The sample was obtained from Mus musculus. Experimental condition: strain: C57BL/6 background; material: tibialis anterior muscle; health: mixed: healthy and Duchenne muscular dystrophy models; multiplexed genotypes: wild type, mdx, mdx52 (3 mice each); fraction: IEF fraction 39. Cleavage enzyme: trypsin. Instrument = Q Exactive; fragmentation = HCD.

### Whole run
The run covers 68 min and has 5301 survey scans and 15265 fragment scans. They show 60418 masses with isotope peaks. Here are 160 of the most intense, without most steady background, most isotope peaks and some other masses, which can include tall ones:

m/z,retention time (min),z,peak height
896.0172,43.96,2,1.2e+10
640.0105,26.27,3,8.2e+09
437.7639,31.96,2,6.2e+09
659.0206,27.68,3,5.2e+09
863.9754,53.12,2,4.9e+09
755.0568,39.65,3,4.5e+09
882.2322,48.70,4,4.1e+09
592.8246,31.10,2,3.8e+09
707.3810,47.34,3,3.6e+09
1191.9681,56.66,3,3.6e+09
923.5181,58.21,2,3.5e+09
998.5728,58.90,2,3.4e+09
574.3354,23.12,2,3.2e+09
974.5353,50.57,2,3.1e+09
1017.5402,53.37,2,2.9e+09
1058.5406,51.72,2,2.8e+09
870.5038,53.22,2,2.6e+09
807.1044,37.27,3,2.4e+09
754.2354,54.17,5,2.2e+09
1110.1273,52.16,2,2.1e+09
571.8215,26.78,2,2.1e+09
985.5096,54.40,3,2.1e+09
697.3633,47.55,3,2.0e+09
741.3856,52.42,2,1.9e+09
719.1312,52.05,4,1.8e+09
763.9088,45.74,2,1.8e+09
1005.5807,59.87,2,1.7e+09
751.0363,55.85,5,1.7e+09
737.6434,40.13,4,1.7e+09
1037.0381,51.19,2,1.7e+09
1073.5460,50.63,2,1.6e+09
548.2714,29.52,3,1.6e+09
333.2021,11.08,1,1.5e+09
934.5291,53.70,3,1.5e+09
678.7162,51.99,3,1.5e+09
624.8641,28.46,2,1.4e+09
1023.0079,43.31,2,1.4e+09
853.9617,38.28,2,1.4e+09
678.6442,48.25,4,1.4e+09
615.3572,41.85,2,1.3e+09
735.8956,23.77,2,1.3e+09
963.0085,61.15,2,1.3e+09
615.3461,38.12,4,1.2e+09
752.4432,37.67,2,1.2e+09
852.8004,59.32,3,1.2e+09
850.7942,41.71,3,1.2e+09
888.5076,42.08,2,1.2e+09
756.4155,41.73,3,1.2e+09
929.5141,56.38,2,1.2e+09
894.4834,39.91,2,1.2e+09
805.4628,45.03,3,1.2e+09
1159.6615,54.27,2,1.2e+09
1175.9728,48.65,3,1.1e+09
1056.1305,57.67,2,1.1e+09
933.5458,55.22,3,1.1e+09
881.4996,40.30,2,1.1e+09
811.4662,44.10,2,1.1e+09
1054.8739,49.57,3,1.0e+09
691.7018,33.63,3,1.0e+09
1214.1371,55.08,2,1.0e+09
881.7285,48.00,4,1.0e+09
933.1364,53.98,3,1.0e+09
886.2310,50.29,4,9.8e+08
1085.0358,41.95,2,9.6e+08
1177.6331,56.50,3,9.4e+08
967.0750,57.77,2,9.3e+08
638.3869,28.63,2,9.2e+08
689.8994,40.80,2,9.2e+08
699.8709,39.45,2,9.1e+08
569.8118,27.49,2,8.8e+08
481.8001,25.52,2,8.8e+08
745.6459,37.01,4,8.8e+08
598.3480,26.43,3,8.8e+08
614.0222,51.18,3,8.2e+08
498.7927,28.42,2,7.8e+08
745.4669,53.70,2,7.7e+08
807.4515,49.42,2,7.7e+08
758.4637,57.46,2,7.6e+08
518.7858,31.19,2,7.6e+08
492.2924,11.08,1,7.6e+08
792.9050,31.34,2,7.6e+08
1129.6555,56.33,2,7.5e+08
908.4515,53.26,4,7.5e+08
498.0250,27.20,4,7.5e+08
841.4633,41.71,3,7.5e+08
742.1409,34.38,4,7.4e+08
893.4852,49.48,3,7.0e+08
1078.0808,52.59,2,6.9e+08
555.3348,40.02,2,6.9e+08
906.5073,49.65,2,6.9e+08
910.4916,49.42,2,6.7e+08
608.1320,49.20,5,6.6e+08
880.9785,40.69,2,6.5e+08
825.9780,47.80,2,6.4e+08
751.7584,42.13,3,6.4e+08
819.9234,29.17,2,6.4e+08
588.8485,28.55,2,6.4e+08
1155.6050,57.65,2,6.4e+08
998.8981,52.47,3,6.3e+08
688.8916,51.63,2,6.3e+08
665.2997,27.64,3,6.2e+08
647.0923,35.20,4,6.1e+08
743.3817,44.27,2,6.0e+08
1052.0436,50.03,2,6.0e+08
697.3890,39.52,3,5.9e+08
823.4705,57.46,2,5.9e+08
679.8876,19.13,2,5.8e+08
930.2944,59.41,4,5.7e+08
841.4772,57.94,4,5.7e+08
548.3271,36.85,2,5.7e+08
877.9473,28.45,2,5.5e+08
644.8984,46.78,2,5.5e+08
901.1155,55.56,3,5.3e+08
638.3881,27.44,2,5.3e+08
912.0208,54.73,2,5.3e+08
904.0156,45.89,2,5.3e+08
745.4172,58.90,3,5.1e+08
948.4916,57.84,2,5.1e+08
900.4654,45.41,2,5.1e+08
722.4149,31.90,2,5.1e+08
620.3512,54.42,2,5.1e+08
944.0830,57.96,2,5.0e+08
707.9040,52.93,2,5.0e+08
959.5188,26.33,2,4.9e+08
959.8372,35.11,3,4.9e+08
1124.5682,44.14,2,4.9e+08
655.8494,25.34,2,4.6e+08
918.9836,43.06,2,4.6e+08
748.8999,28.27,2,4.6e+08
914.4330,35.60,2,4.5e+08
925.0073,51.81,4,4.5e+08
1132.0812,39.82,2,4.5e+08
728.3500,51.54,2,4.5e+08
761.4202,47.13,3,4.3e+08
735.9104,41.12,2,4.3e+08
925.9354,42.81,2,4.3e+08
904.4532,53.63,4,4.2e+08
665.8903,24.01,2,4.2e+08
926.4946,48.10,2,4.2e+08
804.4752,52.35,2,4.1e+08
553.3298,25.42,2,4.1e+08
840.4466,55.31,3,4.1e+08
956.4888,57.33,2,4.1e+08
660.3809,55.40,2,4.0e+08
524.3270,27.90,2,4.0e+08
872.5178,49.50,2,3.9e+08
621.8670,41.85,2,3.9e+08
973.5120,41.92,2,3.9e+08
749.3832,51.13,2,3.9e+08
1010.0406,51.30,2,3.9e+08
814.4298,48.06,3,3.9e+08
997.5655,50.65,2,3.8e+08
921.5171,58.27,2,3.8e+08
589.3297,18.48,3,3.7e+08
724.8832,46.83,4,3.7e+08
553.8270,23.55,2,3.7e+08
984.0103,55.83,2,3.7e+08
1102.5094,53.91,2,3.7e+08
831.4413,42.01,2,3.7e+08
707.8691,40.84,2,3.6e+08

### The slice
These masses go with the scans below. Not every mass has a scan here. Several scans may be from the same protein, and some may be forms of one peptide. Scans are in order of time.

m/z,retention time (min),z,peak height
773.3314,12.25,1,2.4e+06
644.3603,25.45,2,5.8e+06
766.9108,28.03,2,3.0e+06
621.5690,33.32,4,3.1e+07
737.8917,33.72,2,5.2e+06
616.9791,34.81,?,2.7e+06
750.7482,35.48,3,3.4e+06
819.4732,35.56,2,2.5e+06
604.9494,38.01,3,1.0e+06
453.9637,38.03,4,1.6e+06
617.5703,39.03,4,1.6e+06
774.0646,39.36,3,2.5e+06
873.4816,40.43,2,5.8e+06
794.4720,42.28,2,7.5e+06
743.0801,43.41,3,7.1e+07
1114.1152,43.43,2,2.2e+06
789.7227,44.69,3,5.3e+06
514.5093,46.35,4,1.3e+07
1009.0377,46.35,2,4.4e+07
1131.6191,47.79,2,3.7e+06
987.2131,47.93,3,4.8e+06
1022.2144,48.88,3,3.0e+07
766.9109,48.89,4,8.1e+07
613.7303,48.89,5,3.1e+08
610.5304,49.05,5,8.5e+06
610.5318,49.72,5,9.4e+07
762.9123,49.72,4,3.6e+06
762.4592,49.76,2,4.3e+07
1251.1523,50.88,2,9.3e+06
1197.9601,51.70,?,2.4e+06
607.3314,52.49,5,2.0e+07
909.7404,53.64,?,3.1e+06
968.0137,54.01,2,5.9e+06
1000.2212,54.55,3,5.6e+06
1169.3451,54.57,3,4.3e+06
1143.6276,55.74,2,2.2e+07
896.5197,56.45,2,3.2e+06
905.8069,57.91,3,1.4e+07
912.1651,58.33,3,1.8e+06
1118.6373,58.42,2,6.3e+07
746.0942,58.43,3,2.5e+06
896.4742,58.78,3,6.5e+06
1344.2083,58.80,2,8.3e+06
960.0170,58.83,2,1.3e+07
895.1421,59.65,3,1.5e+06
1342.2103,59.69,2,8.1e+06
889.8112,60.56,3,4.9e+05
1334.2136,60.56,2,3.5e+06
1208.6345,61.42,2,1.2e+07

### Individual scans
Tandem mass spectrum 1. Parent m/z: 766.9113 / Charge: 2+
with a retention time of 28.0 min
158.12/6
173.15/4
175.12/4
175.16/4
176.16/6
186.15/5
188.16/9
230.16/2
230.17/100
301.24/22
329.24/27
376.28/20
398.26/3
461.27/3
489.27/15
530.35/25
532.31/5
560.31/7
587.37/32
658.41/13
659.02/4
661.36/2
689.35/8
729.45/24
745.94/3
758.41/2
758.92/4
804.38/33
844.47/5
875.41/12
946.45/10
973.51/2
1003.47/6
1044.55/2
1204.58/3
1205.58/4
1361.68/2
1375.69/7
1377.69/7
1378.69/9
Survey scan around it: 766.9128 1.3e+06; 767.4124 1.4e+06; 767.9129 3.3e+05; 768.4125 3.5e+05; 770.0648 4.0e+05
Peak annotations: 376.28 y(1), 530.35 y(3), 587.37 y(4), 658.41 y(5), 729.45 y(6), 844.47 y(7), 973.51 y(8), 1044.55 y(9), 1204.58 y(10), 329.24 b(1), 489.27 b(2), 560.31 b(3), 689.35 b(4), 804.38 b(5), 875.41 b(6), 946.45 b(7), 1003.47 b(8), 301.24 a(1), 461.27 a(2), 532.31 a(3), 661.36 a(4), 230.17 intact tag, 1205.58 y(10) M+1
Match: (tmt)-VC(cam)AEN(deam)AAGPGK(tmt)
ID confidence: very high, 99%

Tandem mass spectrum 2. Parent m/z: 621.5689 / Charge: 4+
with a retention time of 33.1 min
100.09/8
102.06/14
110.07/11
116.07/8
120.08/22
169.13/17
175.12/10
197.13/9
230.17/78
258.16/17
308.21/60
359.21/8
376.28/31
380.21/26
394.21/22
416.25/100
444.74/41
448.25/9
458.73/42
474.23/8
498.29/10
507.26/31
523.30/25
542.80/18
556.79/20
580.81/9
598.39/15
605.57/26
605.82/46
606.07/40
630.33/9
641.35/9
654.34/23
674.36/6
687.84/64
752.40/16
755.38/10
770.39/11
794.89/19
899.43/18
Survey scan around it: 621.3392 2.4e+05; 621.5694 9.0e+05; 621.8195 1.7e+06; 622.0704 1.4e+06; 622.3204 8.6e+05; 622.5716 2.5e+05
Peak annotations: 376.28 y(1), 448.25 y(5)^2, 359.21 b(1), 258.16 b(2)^2, 394.21 b(4)^2, 458.73 b(5)^2, 507.26 b(6)^2, 556.79 b(7)^2, 630.33 b(8)^2, 687.84 b(9)^2, 794.89 b(11)^2, 416.25 y(5)-64^2, 498.29 b(2)-17, 641.35 b(3)-17, 770.39 b(4)-17, 899.43 b(5)-17, 605.57 precursor-64^4, 102.06 imm. E, 120.08 imm. F, 230.17 intact tag, 605.82 precursor-64^4 M+1, 606.07 precursor-64^4 M+2
Match: (tmt)-ERE(me)EEPVFDVDSEM(ox)RK(tmt)
ID confidence: moderate, 70%
Other candidates: (tmt)-EREE(me)EPVFDVDSEM(ox)RK(tmt) (very low, 15%)

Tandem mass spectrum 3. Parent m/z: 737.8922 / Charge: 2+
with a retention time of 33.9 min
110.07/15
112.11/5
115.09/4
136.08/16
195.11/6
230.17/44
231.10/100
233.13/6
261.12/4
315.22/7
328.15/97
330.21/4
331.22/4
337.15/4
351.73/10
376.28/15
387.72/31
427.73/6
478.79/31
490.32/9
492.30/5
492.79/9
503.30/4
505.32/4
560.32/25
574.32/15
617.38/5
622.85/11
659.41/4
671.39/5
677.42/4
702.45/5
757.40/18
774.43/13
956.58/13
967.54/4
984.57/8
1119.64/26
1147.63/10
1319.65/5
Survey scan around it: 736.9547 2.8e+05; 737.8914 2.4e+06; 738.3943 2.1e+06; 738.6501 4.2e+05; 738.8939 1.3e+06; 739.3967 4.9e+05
Peak annotations: 231.10 y(2), 328.15 y(3), 331.22 b(1), 503.30 b(3), 659.41 b(4), 774.43 b(5), 387.72 b(5)^2, 984.57 b(7), 492.79 b(7)^2, 1147.63 b(8), 574.32 b(8)^2, 622.85 b(9)^2, 757.40 b(5)-17, 427.73 b(6)-17^2, 967.54 b(7)-17, 956.58 a(7), 1119.64 a(8), 195.11 int PP, 233.13 int YP-28, 261.12 int YP, 136.08 imm. Y, 230.17 intact tag
Match: (tmt)-TTARDPIYPPD
ID confidence: very high, 99%

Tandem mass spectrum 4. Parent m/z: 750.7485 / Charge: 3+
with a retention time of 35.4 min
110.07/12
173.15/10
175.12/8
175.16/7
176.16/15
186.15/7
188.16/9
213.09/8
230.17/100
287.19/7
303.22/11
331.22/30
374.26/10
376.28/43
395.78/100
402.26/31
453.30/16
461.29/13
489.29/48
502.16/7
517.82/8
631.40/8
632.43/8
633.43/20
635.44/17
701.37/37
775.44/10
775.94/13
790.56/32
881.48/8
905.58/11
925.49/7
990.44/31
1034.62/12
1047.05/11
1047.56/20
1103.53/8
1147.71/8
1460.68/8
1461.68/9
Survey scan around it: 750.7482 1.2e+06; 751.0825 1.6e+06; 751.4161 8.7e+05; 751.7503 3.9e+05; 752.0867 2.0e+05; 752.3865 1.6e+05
Peak annotations: 376.28 y(1), 790.56 y(3), 395.78 y(3)^2, 905.58 y(4), 453.30 y(4)^2, 1034.62 y(5), 517.82 y(5)^2, 1147.71 y(6), 775.44 y(9)^2, 881.48 y(11)^2, 331.22 b(1), 402.26 b(2), 489.29 b(3), 701.37 b(5), 990.44 b(7), 1103.53 b(8), 1460.68 b(11), 303.22 a(1), 374.26 a(2), 461.29 a(3), 213.09 int PD, 502.16 int PDC(cam)E, 230.17 intact tag, 775.94 y(9)^2 M+1, 1461.68 b(11) M+1
Match: (tmt)-TASPDC(cam)EIIEDGK(tmt)K(tmt)
ID confidence: very high, 99%

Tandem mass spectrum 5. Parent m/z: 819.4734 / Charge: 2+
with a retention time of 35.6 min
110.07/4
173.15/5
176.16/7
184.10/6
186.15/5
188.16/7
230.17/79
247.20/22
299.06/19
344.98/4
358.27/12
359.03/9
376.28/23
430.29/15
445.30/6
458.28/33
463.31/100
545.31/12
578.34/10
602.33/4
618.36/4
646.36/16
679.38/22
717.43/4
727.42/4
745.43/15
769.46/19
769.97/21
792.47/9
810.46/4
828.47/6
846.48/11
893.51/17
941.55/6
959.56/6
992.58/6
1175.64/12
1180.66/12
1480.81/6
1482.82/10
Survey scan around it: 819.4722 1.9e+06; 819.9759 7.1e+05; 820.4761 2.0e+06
Peak annotations: 376.28 y(1), 463.31 y(2), 578.34 y(3), 679.38 y(4), 792.47 y(5), 893.51 y(6), 992.58 y(7), 1180.66 y(9), 458.28 b(1), 545.31 b(2), 646.36 b(3), 745.43 b(4), 846.48 b(5), 959.56 b(6), 1175.64 b(8), 358.27 y(1)-18, 445.30 y(2)-18, 727.42 b(4)-18, 828.47 b(5)-18, 941.55 b(6)-18, 430.29 a(1), 618.36 a(3), 717.43 a(4), 810.46 precursor-18^2, 230.17 intact tag
Match: (tmt)-K(succ)STVTITDSK(tmt)
ID confidence: high, 90%

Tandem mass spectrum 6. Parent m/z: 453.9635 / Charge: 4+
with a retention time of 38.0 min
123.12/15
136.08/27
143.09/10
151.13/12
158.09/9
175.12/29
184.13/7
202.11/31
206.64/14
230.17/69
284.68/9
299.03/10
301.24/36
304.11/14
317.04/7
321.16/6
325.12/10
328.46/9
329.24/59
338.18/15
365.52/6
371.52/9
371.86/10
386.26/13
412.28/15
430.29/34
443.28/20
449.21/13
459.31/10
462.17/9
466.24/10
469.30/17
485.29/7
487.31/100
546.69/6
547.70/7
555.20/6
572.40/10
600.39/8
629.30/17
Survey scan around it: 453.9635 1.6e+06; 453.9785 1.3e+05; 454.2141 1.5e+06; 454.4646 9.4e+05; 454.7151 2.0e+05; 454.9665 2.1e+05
Peak annotations: 175.12 y(1), 338.18 y(2), 466.24 y(3), 629.30 y(4), 329.24 b(1), 430.29 b(2), 487.31 b(3), 600.39 b(4), 158.09 y(1)-17, 321.16 y(2)-17, 449.21 y(3)-17, 547.70 y(8)-18^2, 412.28 b(2)-18, 469.30 b(3)-18, 301.24 a(1), 459.31 a(3), 572.40 a(4), 136.08 imm. Y, 230.17 intact tag
Match: (tmt)-VTGLTENSDYQYR with a calcium ion in place of two protons (+37.947 Da) (unlocalised)
ID confidence: high, 90%

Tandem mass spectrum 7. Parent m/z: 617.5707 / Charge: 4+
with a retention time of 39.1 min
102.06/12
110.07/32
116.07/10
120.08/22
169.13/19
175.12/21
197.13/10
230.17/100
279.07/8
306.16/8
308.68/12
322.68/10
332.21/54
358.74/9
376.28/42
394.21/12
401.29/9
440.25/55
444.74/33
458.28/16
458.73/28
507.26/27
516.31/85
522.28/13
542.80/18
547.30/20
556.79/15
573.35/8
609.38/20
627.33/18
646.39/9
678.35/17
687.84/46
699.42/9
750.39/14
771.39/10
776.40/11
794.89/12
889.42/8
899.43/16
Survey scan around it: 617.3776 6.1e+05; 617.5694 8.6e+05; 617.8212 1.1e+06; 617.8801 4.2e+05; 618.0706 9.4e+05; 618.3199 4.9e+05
Peak annotations: 376.28 y(1), 332.21 y(3)^2, 440.25 y(5)^2, 547.30 y(7)^2, 678.35 y(9)^2, 776.40 y(11)^2, 322.68 b(3)^2, 394.21 b(4)^2, 458.73 b(5)^2, 507.26 b(6)^2, 556.79 b(7)^2, 687.84 b(9)^2, 794.89 b(11)^2, 646.39 y(3)-17, 627.33 b(3)-17, 899.43 b(5)-17, 169.13 int PV-28, 197.13 int PV, 102.06 imm. E, 120.08 imm. F, 230.17 intact tag
Match: (tmt)-EREE(me)EPVFDVDSEMRK(tmt)
ID confidence: moderate, 75%
Other candidates: (tmt)-EREEE(me)PVFDVDSEMRK(tmt) (very low, 5%)

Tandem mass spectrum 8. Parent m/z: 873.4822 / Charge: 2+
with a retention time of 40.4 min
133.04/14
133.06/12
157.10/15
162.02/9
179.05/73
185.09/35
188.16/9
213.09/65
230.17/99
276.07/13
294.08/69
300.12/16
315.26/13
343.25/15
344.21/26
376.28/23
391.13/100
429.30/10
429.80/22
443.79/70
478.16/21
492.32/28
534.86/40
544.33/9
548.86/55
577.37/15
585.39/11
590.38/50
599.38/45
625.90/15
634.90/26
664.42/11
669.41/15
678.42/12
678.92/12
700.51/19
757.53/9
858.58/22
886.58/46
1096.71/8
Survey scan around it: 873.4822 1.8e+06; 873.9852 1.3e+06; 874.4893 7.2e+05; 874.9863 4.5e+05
Peak annotations: 179.05 y(1), 294.08 y(2), 391.13 y(3), 478.16 y(4), 343.25 b(1), 700.51 b(2), 757.53 b(3), 886.58 b(4), 1096.71 b(6), 548.86 b(6)^2, 599.38 b(7)^2, 634.90 b(8)^2, 678.42 b(9)^2, 276.07 y(2)-18, 590.38 b(7)-18^2, 625.90 b(8)-18^2, 669.41 b(9)-18^2, 315.26 a(1), 858.58 a(4), 157.10 int SP-28, 185.09 int SP, 213.09 int PD, 300.12 int SPD, 544.33 int K(tmt)GE, 133.04 imm. C(cam), 230.17 intact tag, 678.92 b(9)^2 M+1
Match: (tmt)-LK(tmt)GEPLTASPDC(cam)
ID confidence: very high, 99%

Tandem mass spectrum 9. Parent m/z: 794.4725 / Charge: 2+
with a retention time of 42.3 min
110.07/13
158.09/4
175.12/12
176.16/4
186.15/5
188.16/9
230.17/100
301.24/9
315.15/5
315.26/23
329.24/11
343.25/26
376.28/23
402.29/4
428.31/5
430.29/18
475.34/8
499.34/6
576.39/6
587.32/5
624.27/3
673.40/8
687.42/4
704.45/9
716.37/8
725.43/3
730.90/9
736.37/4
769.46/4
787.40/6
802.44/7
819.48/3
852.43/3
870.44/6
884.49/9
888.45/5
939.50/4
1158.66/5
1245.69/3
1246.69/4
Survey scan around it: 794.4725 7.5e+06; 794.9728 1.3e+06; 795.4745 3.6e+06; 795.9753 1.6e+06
Peak annotations: 376.28 y(1), 475.34 y(2), 576.39 y(3), 704.45 y(4), 819.48 y(5), 1158.66 y(8), 1245.69 y(9), 343.25 b(1), 430.29 b(2), 769.46 b(5), 884.49 b(6), 687.42 y(4)-17, 315.26 a(1), 402.29 a(2), 499.34 a(3), 230.17 intact tag, 1246.69 y(9) M+1
Match: (tmt)-ISPLEDQTVK(tmt)
ID confidence: very high, 99%

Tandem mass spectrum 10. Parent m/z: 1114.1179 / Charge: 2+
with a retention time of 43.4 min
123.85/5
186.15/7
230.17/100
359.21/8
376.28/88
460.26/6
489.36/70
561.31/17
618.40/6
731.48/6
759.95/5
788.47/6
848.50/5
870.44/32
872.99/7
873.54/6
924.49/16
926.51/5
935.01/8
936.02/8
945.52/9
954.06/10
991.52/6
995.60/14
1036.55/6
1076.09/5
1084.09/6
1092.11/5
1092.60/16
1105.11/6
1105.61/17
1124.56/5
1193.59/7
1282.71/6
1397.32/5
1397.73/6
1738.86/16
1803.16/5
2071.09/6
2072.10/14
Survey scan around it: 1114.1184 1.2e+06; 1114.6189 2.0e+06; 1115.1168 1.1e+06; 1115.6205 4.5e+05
Peak annotations: 376.28 y(1), 489.36 y(2), 618.40 y(3), 731.48 y(4), 995.60 y(6), 1282.71 y(9), 1397.73 y(10), 935.01 y(14)^2, 359.21 b(1), 460.26 b(2), 561.31 b(3), 945.52 b(6), 1738.86 b(13), 1105.11 precursor-18^2, 1105.61 precursor-17^2, 230.17 intact tag
Match: (tmt)-ETTIRDTGEYTLELK(tmt)
ID confidence: very high, 99%

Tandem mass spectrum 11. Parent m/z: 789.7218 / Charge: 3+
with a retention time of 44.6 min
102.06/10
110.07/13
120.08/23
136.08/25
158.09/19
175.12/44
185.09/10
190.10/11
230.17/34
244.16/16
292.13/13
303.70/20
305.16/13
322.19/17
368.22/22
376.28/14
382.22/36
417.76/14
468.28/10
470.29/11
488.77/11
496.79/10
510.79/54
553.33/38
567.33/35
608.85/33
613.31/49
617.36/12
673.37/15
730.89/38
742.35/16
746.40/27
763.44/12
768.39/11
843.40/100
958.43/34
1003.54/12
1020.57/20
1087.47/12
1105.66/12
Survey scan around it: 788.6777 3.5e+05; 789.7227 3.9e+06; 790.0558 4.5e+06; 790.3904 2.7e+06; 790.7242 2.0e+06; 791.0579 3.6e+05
Peak annotations: 175.12 y(1), 322.19 y(2), 613.31 y(4), 742.35 y(5), 843.40 y(6), 958.43 y(7), 1087.47 y(8), 244.16 b(2)^2, 763.44 b(4), 382.22 b(4)^2, 1020.57 b(7), 510.79 b(7)^2, 567.33 b(8)^2, 158.09 y(1)-17, 305.16 y(2)-17, 470.29 b(2)-17, 617.36 b(3)-17, 746.40 b(4)-17, 1003.54 b(7)-17, 768.39 precursor-64^3, 292.13 int YQ, 102.06 imm. E, 120.08 imm. F, 136.08 imm. Y, 230.17 intact tag
Match: (tmt)-TRFEVTGLM(ox)EN(deam)TEYQFR
ID confidence: very high, 99%

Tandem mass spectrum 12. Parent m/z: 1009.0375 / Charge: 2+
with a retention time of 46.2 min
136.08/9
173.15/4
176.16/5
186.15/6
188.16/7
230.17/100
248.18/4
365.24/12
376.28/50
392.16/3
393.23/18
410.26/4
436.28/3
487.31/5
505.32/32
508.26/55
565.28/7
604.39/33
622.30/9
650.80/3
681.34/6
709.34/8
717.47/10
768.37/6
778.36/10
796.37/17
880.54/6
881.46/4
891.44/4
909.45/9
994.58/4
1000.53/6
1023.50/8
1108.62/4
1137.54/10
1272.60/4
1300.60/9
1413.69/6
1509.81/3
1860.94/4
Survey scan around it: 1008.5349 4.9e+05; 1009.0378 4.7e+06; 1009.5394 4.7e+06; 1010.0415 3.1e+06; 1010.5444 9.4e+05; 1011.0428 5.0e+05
Peak annotations: 376.28 y(1), 505.32 y(2), 604.39 y(3), 717.47 y(4), 880.54 y(5), 994.58 y(6), 1108.62 y(7), 1509.81 y(12), 393.23 b(1), 508.26 b(2), 565.28 b(3), 622.30 b(4), 709.34 b(5), 796.37 b(6), 909.45 b(7), 1023.50 b(8), 1137.54 b(9), 1300.60 b(10), 1413.69 b(11), 487.31 y(2)-18, 778.36 b(6)-18, 891.44 b(7)-18, 365.24 a(1), 681.34 a(5), 768.37 a(6), 881.46 a(7), 1272.60 a(10), 1000.53 precursor-17^2, 392.16 int NNY, 136.08 imm. Y, 230.17 intact tag
Match: (tmt)-YDGGSSINNYIVEK(tmt)
ID confidence: very high, 99%

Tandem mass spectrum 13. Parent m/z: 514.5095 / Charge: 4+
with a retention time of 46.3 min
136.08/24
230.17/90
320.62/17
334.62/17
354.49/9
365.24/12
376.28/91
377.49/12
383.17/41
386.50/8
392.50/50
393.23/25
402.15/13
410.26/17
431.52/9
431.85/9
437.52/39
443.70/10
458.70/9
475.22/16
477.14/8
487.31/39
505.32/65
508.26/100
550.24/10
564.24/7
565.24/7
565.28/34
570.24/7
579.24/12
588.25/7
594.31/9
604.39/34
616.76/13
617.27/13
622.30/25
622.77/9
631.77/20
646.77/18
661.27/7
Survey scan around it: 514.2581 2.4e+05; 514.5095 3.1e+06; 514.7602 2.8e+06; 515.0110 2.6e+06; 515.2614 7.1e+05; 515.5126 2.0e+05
Peak annotations: -
Match: unknown

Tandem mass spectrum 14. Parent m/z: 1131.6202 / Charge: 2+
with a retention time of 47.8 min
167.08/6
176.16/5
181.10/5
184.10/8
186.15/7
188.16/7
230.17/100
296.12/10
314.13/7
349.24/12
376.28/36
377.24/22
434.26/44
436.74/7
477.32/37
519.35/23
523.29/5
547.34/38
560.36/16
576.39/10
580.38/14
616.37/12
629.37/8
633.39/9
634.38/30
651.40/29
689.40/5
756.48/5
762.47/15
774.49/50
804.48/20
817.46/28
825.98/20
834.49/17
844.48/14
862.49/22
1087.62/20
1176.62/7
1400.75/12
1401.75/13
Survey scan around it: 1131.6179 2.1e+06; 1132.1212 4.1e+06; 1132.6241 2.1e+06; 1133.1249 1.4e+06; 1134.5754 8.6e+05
Peak annotations: 376.28 y(1), 477.32 y(2), 576.39 y(3), 774.49 y(5), 1087.62 y(8), 1400.75 y(11), 377.24 b(1), 434.26 b(2), 547.34 b(3), 634.38 b(4), 862.49 b(5), 756.48 y(5)-18, 616.37 b(4)-18, 844.48 b(5)-18, 349.24 a(1), 519.35 a(3), 834.49 a(5), 296.12 int PSE-18, 314.13 int PSE, 230.17 intact tag, 1401.75 y(11) M+1
Match: (tmt)-FGLSK(succ)PSEPSEPTVTK(tmt)
ID confidence: high, 90%

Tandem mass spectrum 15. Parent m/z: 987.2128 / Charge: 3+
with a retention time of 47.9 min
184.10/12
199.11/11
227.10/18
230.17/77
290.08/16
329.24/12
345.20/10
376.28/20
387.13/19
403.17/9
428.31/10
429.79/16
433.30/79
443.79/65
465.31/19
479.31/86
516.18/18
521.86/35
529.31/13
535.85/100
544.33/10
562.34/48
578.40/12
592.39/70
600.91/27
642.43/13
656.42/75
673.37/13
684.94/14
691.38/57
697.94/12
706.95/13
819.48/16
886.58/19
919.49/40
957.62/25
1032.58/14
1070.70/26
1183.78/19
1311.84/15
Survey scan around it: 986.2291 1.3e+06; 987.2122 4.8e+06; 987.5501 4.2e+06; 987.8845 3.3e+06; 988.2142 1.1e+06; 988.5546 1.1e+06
Peak annotations: 376.28 y(1), 433.30 y(2), 562.34 y(3), 691.38 y(4), 919.49 y(5), 1032.58 y(6), 886.58 b(4), 443.79 b(4)^2, 957.62 b(5), 479.31 b(5)^2, 1070.70 b(6), 535.85 b(6)^2, 1183.78 b(7), 592.39 b(7)^2, 1311.84 b(8), 656.42 b(8)^2, 706.95 b(9)^2, 544.33 y(3)-18, 673.37 y(4)-18, 697.94 b(9)-18^2, 199.11 int TP, 227.10 int PE, 290.08 int EC(cam), 387.13 int PEC(cam), 403.17 int C(cam)EI, 516.18 int PEC(cam)E, 230.17 intact tag
Match: (tmt)-LK(tmt)GEALLQTPEC(cam)EIK(succ)EEGK(tmt)
ID confidence: high, 90%

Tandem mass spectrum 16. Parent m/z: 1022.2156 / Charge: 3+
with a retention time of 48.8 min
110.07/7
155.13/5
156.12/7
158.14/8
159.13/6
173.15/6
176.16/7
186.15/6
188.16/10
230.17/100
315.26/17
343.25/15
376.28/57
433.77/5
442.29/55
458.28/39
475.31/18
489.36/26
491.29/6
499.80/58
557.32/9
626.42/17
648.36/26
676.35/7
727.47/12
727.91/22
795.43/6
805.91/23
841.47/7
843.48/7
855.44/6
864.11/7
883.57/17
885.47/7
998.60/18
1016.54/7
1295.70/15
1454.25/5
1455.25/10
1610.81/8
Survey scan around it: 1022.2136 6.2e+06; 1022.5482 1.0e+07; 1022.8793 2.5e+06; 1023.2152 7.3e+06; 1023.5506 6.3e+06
Peak annotations: 376.28 y(1), 489.36 y(2), 626.42 y(3), 727.47 y(4), 883.57 y(5), 442.29 y(5)^2, 998.60 y(6), 499.80 y(6)^2, 557.32 y(7)^2, 727.91 y(10)^2, 885.47 y(13)^2, 343.25 b(1), 458.28 b(2), 676.35 b(3), 1295.70 b(6), 648.36 b(6)^2, 1610.81 b(9), 805.91 b(9)^2, 855.44 b(10)^2, 433.77 y(5)-17^2, 491.29 y(6)-17^2, 315.26 a(1), 1016.54 precursor-17^3, 110.07 imm. H, 230.17 intact tag
Match: (tmt)-IDW(diox)FK(tmt)DEADVLEDDRTHIK(tmt)
ID confidence: high, 90%

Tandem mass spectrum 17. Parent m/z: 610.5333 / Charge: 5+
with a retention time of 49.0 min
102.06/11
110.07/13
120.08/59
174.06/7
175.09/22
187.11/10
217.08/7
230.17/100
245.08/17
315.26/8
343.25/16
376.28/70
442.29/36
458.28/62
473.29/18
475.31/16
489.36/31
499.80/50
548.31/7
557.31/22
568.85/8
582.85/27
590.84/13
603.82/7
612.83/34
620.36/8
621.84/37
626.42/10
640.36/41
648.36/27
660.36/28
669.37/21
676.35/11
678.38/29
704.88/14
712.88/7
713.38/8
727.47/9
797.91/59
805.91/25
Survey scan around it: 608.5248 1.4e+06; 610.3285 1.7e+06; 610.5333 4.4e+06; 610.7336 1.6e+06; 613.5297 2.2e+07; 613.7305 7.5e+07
Compared with scan 16, the neutral mass is about 15.99 Da lighter. The peaks in common include that scan's b(2), y(1), y(2), y(3), y(4), y(5)^2, y(6)^2 and y(7)^2. Moved by the same mass, divided by the ion's charge: that scan's b(3) to 660.36, b(6)^2 to 640.36, b(9)^2 to 797.91.
Peak annotations: 376.28 y(1), 489.36 y(2), 626.42 y(3), 727.47 y(4), 442.29 y(5)^2, 499.80 y(6)^2, 557.31 y(7)^2, 621.84 y(8)^2, 678.38 y(9)^2, 343.25 b(1), 458.28 b(2), 660.36 b(3), 582.85 b(5)^2, 640.36 b(6)^2, 704.88 b(7)^2, 797.91 b(9)^2, 548.31 y(7)-18^2, 612.83 y(8)-18^2, 669.37 y(9)-18^2, 315.26 a(1), 217.08 int DE-28, 245.08 int DE, 473.29 int K(tmt)D, 620.36 int FK(tmt)D, 102.06 imm. E, 110.07 imm. H, 120.08 imm. F, 230.17 intact tag
Match: (tmt)-IDW(ox)FK(tmt)DEADVLEDDRTHIK(tmt)
ID confidence: high, 90%

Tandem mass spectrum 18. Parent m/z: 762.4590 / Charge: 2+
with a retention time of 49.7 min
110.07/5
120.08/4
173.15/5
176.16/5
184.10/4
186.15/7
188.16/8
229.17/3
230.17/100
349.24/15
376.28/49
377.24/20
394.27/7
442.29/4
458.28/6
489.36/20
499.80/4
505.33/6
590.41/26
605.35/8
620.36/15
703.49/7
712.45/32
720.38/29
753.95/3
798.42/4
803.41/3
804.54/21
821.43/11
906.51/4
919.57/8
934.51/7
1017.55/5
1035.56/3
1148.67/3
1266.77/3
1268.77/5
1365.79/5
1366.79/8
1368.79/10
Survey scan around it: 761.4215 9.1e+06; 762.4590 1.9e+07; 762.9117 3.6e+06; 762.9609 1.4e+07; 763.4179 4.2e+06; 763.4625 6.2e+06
Peak annotations: 376.28 y(1), 489.36 y(2), 590.41 y(3), 703.49 y(4), 804.54 y(5), 919.57 y(6), 377.24 b(1), 605.35 b(2), 720.38 b(3), 821.43 b(4), 934.51 b(5), 1035.56 b(6), 803.41 b(4)-18, 1017.55 b(6)-18, 349.24 a(1), 906.51 a(5), 753.95 precursor-17^2, 120.08 imm. F, 230.17 intact tag
Match: (tmt)-FK(succ)DTITLK(tmt)
ID confidence: high, 90%

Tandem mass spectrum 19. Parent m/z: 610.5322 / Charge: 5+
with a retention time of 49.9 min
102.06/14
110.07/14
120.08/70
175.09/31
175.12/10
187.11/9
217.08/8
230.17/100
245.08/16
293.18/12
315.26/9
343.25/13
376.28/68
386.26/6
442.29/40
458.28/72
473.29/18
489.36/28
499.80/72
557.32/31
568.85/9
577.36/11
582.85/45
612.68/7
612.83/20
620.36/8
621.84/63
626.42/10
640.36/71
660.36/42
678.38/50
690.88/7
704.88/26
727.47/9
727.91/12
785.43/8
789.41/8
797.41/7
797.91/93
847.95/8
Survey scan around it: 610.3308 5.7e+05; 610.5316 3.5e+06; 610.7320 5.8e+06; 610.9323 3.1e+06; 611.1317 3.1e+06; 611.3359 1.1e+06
The same precursor as scan 17. Shared peaks include that scan's y(2), y(3), y(4), y(5)^2, y(6)^2, y(7)^2, y(8)^2 and y(9)^2.
Peak annotations: 376.28 y(1), 489.36 y(2), 626.42 y(3), 727.47 y(4), 442.29 y(5)^2, 499.80 y(6)^2, 557.32 y(7)^2, 621.84 y(8)^2, 678.38 y(9)^2, 727.91 y(10)^2, 785.43 y(11)^2, 343.25 b(1), 458.28 b(2), 660.36 b(3), 582.85 b(5)^2, 640.36 b(6)^2, 704.88 b(7)^2, 797.91 b(9)^2, 612.83 y(8)-18^2, 789.41 b(4)-18, 315.26 a(1), 217.08 int DE-28, 245.08 int DE, 473.29 int K(tmt)D, 620.36 int FK(tmt)D, 102.06 imm. E, 110.07 imm. H, 120.08 imm. F, 230.17 intact tag
Match: (tmt)-IDW(ox)FK(tmt)DEADVLEDDRTHIK(tmt)
ID confidence: high, 90%

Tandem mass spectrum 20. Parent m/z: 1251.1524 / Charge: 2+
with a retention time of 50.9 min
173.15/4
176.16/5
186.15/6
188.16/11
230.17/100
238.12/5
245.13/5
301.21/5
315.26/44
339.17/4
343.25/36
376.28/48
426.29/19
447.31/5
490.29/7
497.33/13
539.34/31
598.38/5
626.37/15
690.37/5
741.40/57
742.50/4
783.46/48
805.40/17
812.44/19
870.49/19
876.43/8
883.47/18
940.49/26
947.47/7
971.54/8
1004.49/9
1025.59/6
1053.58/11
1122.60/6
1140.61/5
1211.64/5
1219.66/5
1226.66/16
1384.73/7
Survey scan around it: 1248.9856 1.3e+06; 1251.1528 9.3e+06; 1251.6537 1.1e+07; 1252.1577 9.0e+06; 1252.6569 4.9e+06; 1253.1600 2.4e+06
Peak annotations: 376.28 y(1), 539.34 y(2), 783.46 y(4), 870.49 y(5), 971.54 y(6), 1226.66 y(9), 1384.73 y(11), 343.25 b(1), 490.29 b(2), 690.37 b(4), 805.40 b(5), 876.43 b(6), 947.47 b(7), 1004.49 b(8), 426.29 b(2)-64, 497.33 b(3)-64, 626.37 b(4)-64, 741.40 b(5)-64, 812.44 b(6)-64, 883.47 b(7)-64, 940.49 b(8)-64, 1053.58 b(9)-64, 1140.61 b(10)-64, 1211.64 b(11)-64, 315.26 a(1), 245.13 int PF, 230.17 intact tag
Match: (tmt)-IM(ox)AEN(deam)AAGISAPSATSPFYK(tmt)
ID confidence: very high, 99%

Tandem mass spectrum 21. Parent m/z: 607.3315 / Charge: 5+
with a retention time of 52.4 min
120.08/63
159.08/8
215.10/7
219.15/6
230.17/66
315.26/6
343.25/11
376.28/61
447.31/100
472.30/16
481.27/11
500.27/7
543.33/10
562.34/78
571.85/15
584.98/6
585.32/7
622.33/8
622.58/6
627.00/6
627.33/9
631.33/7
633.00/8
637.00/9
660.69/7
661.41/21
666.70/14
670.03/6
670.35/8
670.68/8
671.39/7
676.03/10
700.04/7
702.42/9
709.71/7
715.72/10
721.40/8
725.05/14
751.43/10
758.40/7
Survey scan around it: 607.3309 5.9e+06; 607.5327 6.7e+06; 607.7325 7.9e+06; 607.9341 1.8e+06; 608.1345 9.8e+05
Peak annotations: 376.28 y(1), 343.25 b(1), 315.26 a(1), 120.08 imm. F, 230.17 intact tag
Match: (tmt)-IDWFK(tmt)DEADVLEDDRTHIK(tmt)
ID confidence: low, 60%

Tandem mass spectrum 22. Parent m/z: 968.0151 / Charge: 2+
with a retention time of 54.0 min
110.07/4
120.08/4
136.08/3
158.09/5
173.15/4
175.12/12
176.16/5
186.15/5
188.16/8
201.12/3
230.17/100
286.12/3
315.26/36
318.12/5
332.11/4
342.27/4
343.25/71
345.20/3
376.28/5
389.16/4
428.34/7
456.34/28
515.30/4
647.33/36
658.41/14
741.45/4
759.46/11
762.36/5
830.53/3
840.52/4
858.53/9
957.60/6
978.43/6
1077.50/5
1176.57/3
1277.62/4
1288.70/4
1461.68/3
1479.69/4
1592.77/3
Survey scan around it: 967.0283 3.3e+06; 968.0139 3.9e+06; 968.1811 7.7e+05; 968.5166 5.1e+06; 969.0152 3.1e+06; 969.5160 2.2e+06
Peak annotations: 175.12 y(1), 647.33 y(5), 762.36 y(6), 978.43 y(8), 1077.50 y(9), 1176.57 y(10), 1277.62 y(11), 1479.69 y(12), 1592.77 y(13), 343.25 b(1), 456.34 b(2), 658.41 b(3), 759.46 b(4), 858.53 b(5), 957.60 b(6), 1288.70 b(9), 158.09 y(1)-17, 318.12 y(2)-17, 389.16 y(3)-17, 1461.68 y(12)-18, 741.45 b(4)-18, 840.52 b(5)-18, 315.26 a(1), 428.34 a(2), 830.53 a(5), 201.12 int TV, 332.11 int SED, 230.17 intact tag
Match: (tmt)-LLW(ox)TVVSEDIQAC(cam)R
ID confidence: high, 90%

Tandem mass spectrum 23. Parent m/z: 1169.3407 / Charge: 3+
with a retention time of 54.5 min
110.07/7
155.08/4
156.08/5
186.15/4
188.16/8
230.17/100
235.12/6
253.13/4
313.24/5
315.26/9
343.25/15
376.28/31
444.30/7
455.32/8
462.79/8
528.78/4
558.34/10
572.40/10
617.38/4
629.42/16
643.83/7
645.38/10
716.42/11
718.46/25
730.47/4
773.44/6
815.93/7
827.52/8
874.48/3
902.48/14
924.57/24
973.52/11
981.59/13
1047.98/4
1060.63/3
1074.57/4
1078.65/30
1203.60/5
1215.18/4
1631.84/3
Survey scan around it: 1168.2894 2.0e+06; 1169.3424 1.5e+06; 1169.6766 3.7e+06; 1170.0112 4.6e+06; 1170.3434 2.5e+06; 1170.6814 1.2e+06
Peak annotations: 376.28 y(1), 572.40 y(3), 629.42 y(4), 730.47 y(5), 827.52 y(6), 924.57 y(7), 462.79 y(7)^2, 981.59 y(8), 1078.65 y(9), 718.46 y(10)^2, 343.25 b(1), 444.30 b(2), 558.34 b(3), 645.38 b(4), 716.42 b(5), 773.44 b(6), 902.48 b(7), 973.52 b(8), 1074.57 b(9), 1203.60 b(10), 1060.63 y(9)-18, 315.26 a(1), 617.38 a(4), 874.48 a(7), 155.08 int PG, 455.32 int K(tmt)P, 230.17 intact tag
Match: (tmt)-LTNSAGEATETLNVIVLDK(tmt)PGPPTGPVK(tmt)
ID confidence: very high, 99%

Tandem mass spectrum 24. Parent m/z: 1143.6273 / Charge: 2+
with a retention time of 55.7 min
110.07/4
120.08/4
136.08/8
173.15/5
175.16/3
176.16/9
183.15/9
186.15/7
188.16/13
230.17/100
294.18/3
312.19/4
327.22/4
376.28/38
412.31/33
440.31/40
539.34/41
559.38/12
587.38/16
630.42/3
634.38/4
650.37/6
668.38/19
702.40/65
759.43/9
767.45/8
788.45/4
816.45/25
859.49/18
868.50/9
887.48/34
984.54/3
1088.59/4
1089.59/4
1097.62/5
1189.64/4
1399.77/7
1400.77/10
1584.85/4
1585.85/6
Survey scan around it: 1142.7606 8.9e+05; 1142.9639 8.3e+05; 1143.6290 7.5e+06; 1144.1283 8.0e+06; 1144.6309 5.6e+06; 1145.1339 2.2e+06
Peak annotations: 376.28 y(1), 539.34 y(2), 668.38 y(3), 767.45 y(4), 868.50 y(5), 1088.59 y(7), 1189.64 y(8), 1399.77 y(10), 1584.85 y(13), 327.22 b(1), 440.31 b(2), 587.38 b(3), 702.40 b(4), 759.43 b(5), 816.45 b(6), 887.48 b(7), 984.54 b(8), 1097.62 b(9), 650.37 y(3)-18, 412.31 a(2), 559.38 a(3), 788.45 a(6), 859.49 a(7), 294.18 int PIT-18, 312.19 int PIT, 120.08 imm. F, 136.08 imm. Y, 230.17 intact tag, 1089.59 y(7) M+1, 1400.77 y(10) M+1, 1585.85 y(13) M+1
Match: (tmt)-PLFDGGAPITGYTVEYK(tmt)
ID confidence: very high, 99%

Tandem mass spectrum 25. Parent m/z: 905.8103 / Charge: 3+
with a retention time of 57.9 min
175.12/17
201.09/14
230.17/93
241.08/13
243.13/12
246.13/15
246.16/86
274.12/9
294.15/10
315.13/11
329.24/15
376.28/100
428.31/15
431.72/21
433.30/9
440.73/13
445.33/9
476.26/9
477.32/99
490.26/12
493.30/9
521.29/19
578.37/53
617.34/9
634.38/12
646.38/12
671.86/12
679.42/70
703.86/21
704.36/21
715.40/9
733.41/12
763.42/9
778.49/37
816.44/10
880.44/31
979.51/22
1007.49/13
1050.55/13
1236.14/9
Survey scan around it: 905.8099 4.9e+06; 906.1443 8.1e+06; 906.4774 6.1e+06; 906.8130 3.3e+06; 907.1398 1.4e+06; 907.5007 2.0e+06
Peak annotations: 376.28 y(1), 477.32 y(2), 578.37 y(3), 679.42 y(4), 778.49 y(5), 329.24 b(1), 428.31 b(2), 646.38 b(3), 733.41 b(4), 880.44 b(5), 979.51 b(6), 1050.55 b(7), 715.40 b(4)-18, 816.44 b(5)-64, 201.09 int AE, 243.13 int LE, 246.13 int C(cam)I-28, 274.12 int C(cam)I, 315.13 int AEN, 230.17 intact tag
Match: (tmt)-VVW(diox)SM(ox)VAENLEEC(cam)IVTTTK(tmt)
ID confidence: high, 90%

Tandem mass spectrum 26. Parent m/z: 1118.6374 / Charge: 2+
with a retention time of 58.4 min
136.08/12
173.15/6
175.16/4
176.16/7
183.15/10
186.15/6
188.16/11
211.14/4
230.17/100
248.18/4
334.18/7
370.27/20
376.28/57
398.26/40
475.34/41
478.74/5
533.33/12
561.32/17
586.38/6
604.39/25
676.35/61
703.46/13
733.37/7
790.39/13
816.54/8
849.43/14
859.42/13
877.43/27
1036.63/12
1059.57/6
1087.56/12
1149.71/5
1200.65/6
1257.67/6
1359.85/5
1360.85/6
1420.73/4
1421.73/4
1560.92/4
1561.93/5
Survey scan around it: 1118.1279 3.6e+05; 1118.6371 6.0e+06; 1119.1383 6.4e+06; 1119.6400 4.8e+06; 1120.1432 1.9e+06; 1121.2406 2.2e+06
Peak annotations: 376.28 y(1), 475.34 y(2), 604.39 y(3), 703.46 y(4), 816.54 y(5), 1036.63 y(7), 1149.71 y(8), 1359.85 y(10), 1560.92 y(13), 398.26 b(2), 561.32 b(3), 676.35 b(4), 733.37 b(5), 790.39 b(6), 877.43 b(7), 1087.56 b(9), 1200.65 b(10), 1257.67 b(11), 1420.73 b(12), 586.38 y(3)-18, 859.42 b(7)-18, 370.27 a(2), 533.33 a(3), 849.43 a(7), 1059.57 a(9), 183.15 int PI-28, 211.14 int PI, 334.18 int IGY, 136.08 imm. Y, 230.17 intact tag, 1360.85 y(10) M+1, 1421.73 b(12) M+1, 1561.93 y(13) M+1
Match: (tmt)-PAYDGGSPIIGYLVEVK(tmt)
ID confidence: very high, 99%

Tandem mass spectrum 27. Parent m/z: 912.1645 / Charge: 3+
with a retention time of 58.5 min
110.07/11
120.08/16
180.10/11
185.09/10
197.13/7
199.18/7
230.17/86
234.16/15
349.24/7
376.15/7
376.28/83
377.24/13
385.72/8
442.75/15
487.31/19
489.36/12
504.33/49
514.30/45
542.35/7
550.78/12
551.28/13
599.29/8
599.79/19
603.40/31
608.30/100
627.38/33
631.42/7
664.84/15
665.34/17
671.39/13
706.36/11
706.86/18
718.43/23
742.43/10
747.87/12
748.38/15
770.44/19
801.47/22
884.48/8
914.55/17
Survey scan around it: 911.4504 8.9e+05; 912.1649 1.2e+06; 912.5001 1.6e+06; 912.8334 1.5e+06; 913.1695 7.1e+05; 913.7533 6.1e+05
Peak annotations: 376.28 y(1), 504.33 y(2), 603.40 y(3), 718.43 y(4), 377.24 b(1), 514.30 b(2), 627.38 b(3), 770.44 b(4), 385.72 b(4)^2, 884.48 b(5), 442.75 b(5)^2, 550.78 b(7)^2, 608.30 b(8)^2, 664.84 b(9)^2, 487.31 y(2)-17, 801.47 y(5)-64, 914.55 y(6)-64, 599.29 b(8)-18^2, 599.79 b(8)-17^2, 706.36 b(10)-18^2, 349.24 a(1), 376.15 int IM(ox)D, 110.07 imm. H, 120.08 imm. F, 230.17 intact tag, 551.28 b(7)^2 M+1, 665.34 b(9)^2 M+1, 706.86 b(10)-18^2 M+1
Match: (tmt)-FHIE(me)NTDDLTTLIIM(ox)DVQK(tmt)
ID confidence: high, 90%

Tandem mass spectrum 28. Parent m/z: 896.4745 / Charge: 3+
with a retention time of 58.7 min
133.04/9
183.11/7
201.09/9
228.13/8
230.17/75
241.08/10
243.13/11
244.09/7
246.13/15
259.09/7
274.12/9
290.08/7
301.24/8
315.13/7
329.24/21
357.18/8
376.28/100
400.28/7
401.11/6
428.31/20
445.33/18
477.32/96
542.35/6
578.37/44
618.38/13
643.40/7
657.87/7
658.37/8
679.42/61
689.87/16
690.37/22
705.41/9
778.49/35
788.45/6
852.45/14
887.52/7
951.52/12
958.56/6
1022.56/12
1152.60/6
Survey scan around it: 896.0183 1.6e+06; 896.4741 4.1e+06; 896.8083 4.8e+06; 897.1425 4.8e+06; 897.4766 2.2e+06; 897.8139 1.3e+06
Compared with scan 25, this peptide measures about 28.01 Da lighter. The peaks in common include that scan's b(1), b(2), y(1), y(2), y(3), y(4) and y(5). Moved by the same mass: scan 25's b(3) to 618.38, b(4) to 705.41, b(5) to 852.45, b(6) to 951.52, b(7) to 1022.56.
Peak annotations: 376.28 y(1), 477.32 y(2), 578.37 y(3), 679.42 y(4), 778.49 y(5), 329.24 b(1), 428.31 b(2), 618.38 b(3), 705.41 b(4), 852.45 b(5), 951.52 b(6), 1022.56 b(7), 788.45 b(5)-64, 887.52 b(6)-64, 958.56 b(7)-64, 301.24 a(1), 201.09 int AE, 228.13 int NL, 241.08 int EE-18, 243.13 int LE, 244.09 int EN, 246.13 int C(cam)I-28, 259.09 int EE, 274.12 int C(cam)I, 290.08 int EC(cam), 315.13 int AEN, 357.18 int ENL, 133.04 imm. C(cam), 230.17 intact tag
Match: (tmt)-VVW(kyn)SM(ox)VAENLEEC(cam)IVTTTK(tmt)
ID confidence: high, 90%

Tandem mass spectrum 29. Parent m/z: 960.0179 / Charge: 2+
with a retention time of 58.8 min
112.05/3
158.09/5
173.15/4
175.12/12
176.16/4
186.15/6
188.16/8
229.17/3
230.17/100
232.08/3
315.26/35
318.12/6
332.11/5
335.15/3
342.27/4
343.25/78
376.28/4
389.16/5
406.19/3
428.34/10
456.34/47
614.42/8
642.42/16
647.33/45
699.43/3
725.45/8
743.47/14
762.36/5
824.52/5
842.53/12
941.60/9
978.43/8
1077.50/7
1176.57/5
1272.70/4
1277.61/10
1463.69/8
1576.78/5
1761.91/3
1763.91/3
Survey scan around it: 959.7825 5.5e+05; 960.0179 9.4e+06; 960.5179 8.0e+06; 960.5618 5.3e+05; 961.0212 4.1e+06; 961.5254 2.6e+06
Relative to scan 22, the neutral mass is about 15.99 Da lighter. The peaks in common include that scan's b(2), y(1), y(5), y(6), y(8), y(9), y(10) and y(11). Moved by the same mass: that scan's b(3) to 642.42, b(4) to 743.47, b(5) to 842.53, b(6) to 941.60, b(9) to 1272.70.
Peak annotations: 175.12 y(1), 335.15 y(2), 406.19 y(3), 647.33 y(5), 762.36 y(6), 978.43 y(8), 1077.50 y(9), 1176.57 y(10), 1277.61 y(11), 1463.69 y(12), 1576.78 y(13), 343.25 b(1), 456.34 b(2), 642.42 b(3), 743.47 b(4), 842.53 b(5), 941.60 b(6), 1272.70 b(9), 158.09 y(1)-17, 318.12 y(2)-17, 389.16 y(3)-17, 725.45 b(4)-18, 824.52 b(5)-18, 315.26 a(1), 428.34 a(2), 614.42 a(3), 232.08 int AC(cam), 332.11 int SED, 230.17 intact tag
Match: (tmt)-LLWTVVSEDIQAC(cam)R
ID confidence: very high, 99%

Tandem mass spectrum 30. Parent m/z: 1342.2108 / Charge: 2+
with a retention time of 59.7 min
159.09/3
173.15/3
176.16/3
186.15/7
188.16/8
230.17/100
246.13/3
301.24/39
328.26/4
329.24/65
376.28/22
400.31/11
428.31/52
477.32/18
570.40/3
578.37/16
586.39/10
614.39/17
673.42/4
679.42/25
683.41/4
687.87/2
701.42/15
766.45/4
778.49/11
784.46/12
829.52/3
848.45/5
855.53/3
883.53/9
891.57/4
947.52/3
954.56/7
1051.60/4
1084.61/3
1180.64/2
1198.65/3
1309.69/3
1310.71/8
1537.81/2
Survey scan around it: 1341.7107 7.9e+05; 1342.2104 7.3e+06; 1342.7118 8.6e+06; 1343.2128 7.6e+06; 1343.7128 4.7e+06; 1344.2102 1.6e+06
Against scan 28, the neutral mass is about 3.99 Da lighter. Recurring here: scan 28's b(1), b(2), y(1), y(2), y(3), y(4) and y(5). Shifted by that mass: scan 28's b(3) to 614.39, b(4) to 701.42, b(5) to 848.45, b(6) to 947.52.
Peak annotations: 376.28 y(1), 477.32 y(2), 578.37 y(3), 679.42 y(4), 778.49 y(5), 891.57 y(6), 1051.60 y(7), 1180.64 y(8), 1309.69 y(9), 329.24 b(1), 428.31 b(2), 614.39 b(3), 701.42 b(4), 848.45 b(5), 947.52 b(6), 683.41 b(4)-18, 784.46 b(5)-64, 883.53 b(6)-64, 954.56 b(7)-64, 301.24 a(1), 400.31 a(2), 586.39 a(3), 673.42 a(4), 159.09 imm. W, 230.17 intact tag
Match: (tmt)-VVWSM(ox)VAENLEEC(cam)IVTTTK(tmt)
ID confidence: very high, 99%

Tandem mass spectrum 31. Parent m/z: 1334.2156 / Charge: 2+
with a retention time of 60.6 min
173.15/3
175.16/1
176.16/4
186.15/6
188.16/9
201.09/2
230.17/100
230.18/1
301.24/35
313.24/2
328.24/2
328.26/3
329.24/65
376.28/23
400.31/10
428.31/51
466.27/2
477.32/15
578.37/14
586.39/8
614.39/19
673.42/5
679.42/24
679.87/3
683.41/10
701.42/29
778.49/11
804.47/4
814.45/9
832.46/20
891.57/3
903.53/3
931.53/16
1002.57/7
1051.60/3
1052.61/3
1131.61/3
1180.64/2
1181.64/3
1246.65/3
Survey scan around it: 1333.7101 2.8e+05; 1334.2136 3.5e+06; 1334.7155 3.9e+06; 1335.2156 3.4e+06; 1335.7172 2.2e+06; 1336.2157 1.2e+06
Against scan 30, this peptide measures about 15.99 Da lighter. Shared peaks include that scan's y(1), y(2), y(3), y(4), y(5), y(6), y(7) and y(8). Shifted by that mass: that scan's b(5) to 832.46, b(6) to 931.53.
Peak annotations: 376.28 y(1), 477.32 y(2), 578.37 y(3), 679.42 y(4), 778.49 y(5), 891.57 y(6), 1051.60 y(7), 1180.64 y(8), 329.24 b(1), 428.31 b(2), 614.39 b(3), 701.42 b(4), 832.46 b(5), 931.53 b(6), 1002.57 b(7), 1131.61 b(8), 683.41 b(4)-18, 814.45 b(5)-18, 301.24 a(1), 400.31 a(2), 586.39 a(3), 673.42 a(4), 804.47 a(5), 903.53 a(6), 201.09 int AE, 230.17 intact tag, 1052.61 y(7) M+1
Match: (tmt)-VVWSMVAENLEEC(cam)IVTTTK(tmt)
ID confidence: very high, 99%

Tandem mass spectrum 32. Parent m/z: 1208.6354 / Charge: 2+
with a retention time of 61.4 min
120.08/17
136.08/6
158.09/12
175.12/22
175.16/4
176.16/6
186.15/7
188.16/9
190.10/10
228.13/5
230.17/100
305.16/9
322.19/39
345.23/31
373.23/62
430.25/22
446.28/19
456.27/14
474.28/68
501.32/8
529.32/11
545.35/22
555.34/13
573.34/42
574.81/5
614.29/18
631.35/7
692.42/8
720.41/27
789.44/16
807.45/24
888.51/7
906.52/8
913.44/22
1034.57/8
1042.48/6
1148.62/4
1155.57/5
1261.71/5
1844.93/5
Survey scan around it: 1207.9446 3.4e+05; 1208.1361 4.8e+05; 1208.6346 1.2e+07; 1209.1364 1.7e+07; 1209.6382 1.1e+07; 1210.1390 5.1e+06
Peak annotations: 175.12 y(1), 322.19 y(2), 614.29 y(4), 913.44 y(7), 1042.48 y(8), 1155.57 y(9), 373.23 b(1), 474.28 b(2), 573.34 b(3), 720.41 b(4), 807.45 b(5), 906.52 b(6), 1034.57 b(7), 1148.62 b(8), 1261.71 b(9), 158.09 y(1)-17, 305.16 y(2)-17, 456.27 b(2)-18, 555.34 b(3)-18, 789.44 b(5)-18, 888.51 b(6)-18, 345.23 a(1), 446.28 a(2), 545.35 a(3), 692.42 a(4), 228.13 int VQ, 120.08 imm. F, 136.08 imm. Y, 230.17 intact tag
Match: (tmt)-E(me)TVFSVQNLIEGLEYEFR
ID confidence: high, 90%

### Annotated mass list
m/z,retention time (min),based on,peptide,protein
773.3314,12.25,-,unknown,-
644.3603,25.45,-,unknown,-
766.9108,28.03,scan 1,(tmt)-VC(cam)AEN(deam)AAGPGK(tmt),Ttn
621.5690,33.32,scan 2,(tmt)-ERE(me)EEPVFDVDSEM(ox)RK(tmt) (site uncertain),Ttn
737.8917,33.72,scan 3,(tmt)-TTARDPIYPPD,Ttn
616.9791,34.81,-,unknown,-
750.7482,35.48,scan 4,(tmt)-TASPDC(cam)EIIEDGK(tmt)K(tmt),Ttn
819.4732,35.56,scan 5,(tmt)-K(succ)STVTITDSK(tmt),Ttn
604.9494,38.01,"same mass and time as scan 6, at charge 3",(tmt)-VTGLTENSDYQYR with a calcium ion in place of two protons (+37.947 Da); the site is not settled,Ttn
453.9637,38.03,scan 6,"(tmt)-VTGLTENSDYQYR, carrying a calcium ion in place of two protons (+37.947 Da) at an undetermined site",Ttn
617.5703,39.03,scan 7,(tmt)-EREE(me)EPVFDVDSEMRK(tmt) (uncertain),"Ttn, if the peptide is right"
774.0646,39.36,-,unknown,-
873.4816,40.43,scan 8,(tmt)-LK(tmt)GEPLTASPDC(cam),Ttn
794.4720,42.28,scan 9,(tmt)-ISPLEDQTVK(tmt),Ttn
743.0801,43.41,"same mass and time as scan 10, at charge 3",(tmt)-ETTIRDTGEYTLELK(tmt),Ttn
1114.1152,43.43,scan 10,(tmt)-ETTIRDTGEYTLELK(tmt),Ttn
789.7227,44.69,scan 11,(tmt)-TRFEVTGLM(ox)EN(deam)TEYQFR,Ttn
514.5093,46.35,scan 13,unknown,-
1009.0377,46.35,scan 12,(tmt)-YDGGSSINNYIVEK(tmt),Ttn
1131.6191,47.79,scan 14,(tmt)-FGLSK(succ)PSEPSEPTVTK(tmt),Ttn
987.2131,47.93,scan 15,(tmt)-LK(tmt)GEALLQTPEC(cam)EIK(succ)EEGK(tmt),Ttn
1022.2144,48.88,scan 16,(tmt)-IDW(diox)FK(tmt)DEADVLEDDRTHIK(tmt),Ttn
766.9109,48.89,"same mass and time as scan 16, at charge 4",(tmt)-IDW(diox)FK(tmt)DEADVLEDDRTHIK(tmt),Ttn
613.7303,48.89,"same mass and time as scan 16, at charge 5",(tmt)-IDW(diox)FK(tmt)DEADVLEDDRTHIK(tmt),Ttn
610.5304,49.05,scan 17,(tmt)-IDW(ox)FK(tmt)DEADVLEDDRTHIK(tmt),Ttn
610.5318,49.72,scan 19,(tmt)-IDW(ox)FK(tmt)DEADVLEDDRTHIK(tmt),Ttn
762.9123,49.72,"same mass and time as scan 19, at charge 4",(tmt)-IDW(ox)FK(tmt)DEADVLEDDRTHIK(tmt),Ttn
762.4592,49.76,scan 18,(tmt)-FK(succ)DTITLK(tmt),Ttn
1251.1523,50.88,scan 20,(tmt)-IM(ox)AEN(deam)AAGISAPSATSPFYK(tmt),Ttn
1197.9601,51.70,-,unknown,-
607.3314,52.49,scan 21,(tmt)-IDWFK(tmt)DEADVLEDDRTHIK(tmt) (uncertain),"Ttn, if the peptide is right"
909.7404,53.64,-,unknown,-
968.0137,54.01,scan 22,(tmt)-LLW(ox)TVVSEDIQAC(cam)R,Ttn
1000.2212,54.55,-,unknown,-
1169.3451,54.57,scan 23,(tmt)-LTNSAGEATETLNVIVLDK(tmt)PGPPTGPVK(tmt),Ttn
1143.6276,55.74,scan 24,(tmt)-PLFDGGAPITGYTVEYK(tmt),Ttn
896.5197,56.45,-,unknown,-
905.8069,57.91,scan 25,(tmt)-VVW(diox)SM(ox)VAENLEEC(cam)IVTTTK(tmt),Ttn
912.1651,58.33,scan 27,(tmt)-FHIE(me)NTDDLTTLIIM(ox)DVQK(tmt),Ttn
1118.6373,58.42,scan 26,(tmt)-PAYDGGSPIIGYLVEVK(tmt),Ttn
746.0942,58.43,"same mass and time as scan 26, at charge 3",(tmt)-PAYDGGSPIIGYLVEVK(tmt),Ttn
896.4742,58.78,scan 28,(tmt)-VVW(kyn)SM(ox)VAENLEEC(cam)IVTTTK(tmt),Ttn
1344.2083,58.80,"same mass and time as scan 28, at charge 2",(tmt)-VVW(kyn)SM(ox)VAENLEEC(cam)IVTTTK(tmt),Ttn
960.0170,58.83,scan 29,(tmt)-LLWTVVSEDIQAC(cam)R,Ttn
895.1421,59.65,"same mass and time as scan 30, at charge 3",(tmt)-VVWSM(ox)VAENLEEC(cam)IVTTTK(tmt),Ttn
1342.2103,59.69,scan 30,(tmt)-VVWSM(ox)VAENLEEC(cam)IVTTTK(tmt),Ttn
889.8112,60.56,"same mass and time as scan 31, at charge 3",(tmt)-VVWSMVAENLEEC(cam)IVTTTK(tmt),Ttn
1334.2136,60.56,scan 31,(tmt)-VVWSMVAENLEEC(cam)IVTTTK(tmt),Ttn
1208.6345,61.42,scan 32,(tmt)-E(me)TVFSVQNLIEGLEYEFR,Ttn

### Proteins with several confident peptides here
- Scans 1, 2, 3, 4, 5, 6, 8, 9, 10, 11, 12, 14, 15, 16, 17, 18, 19, 20, 22, 23, 24, 25, 26, 27, 28, 29, 30, 31 and 32: 23 peptides of Titin (Ttn, A2ASS6). These scans cover residues 13366-13375, 13574-13593, 13930-13948, 15534-15543, 16765-16775, 17792-17802, 18639-18657, 21401-21417, 21436-21452, 22306-22319, 23256-23263, 23518-23537, 24011-24038, 24056-24069, 27896-27912, 27968-27983, 28800-28818, 28916-28928, 31589-31603, 32670-32687, 32989-33004 and 35167-35185 of its 35213 residues. Scans 7 and 21 may belong here too.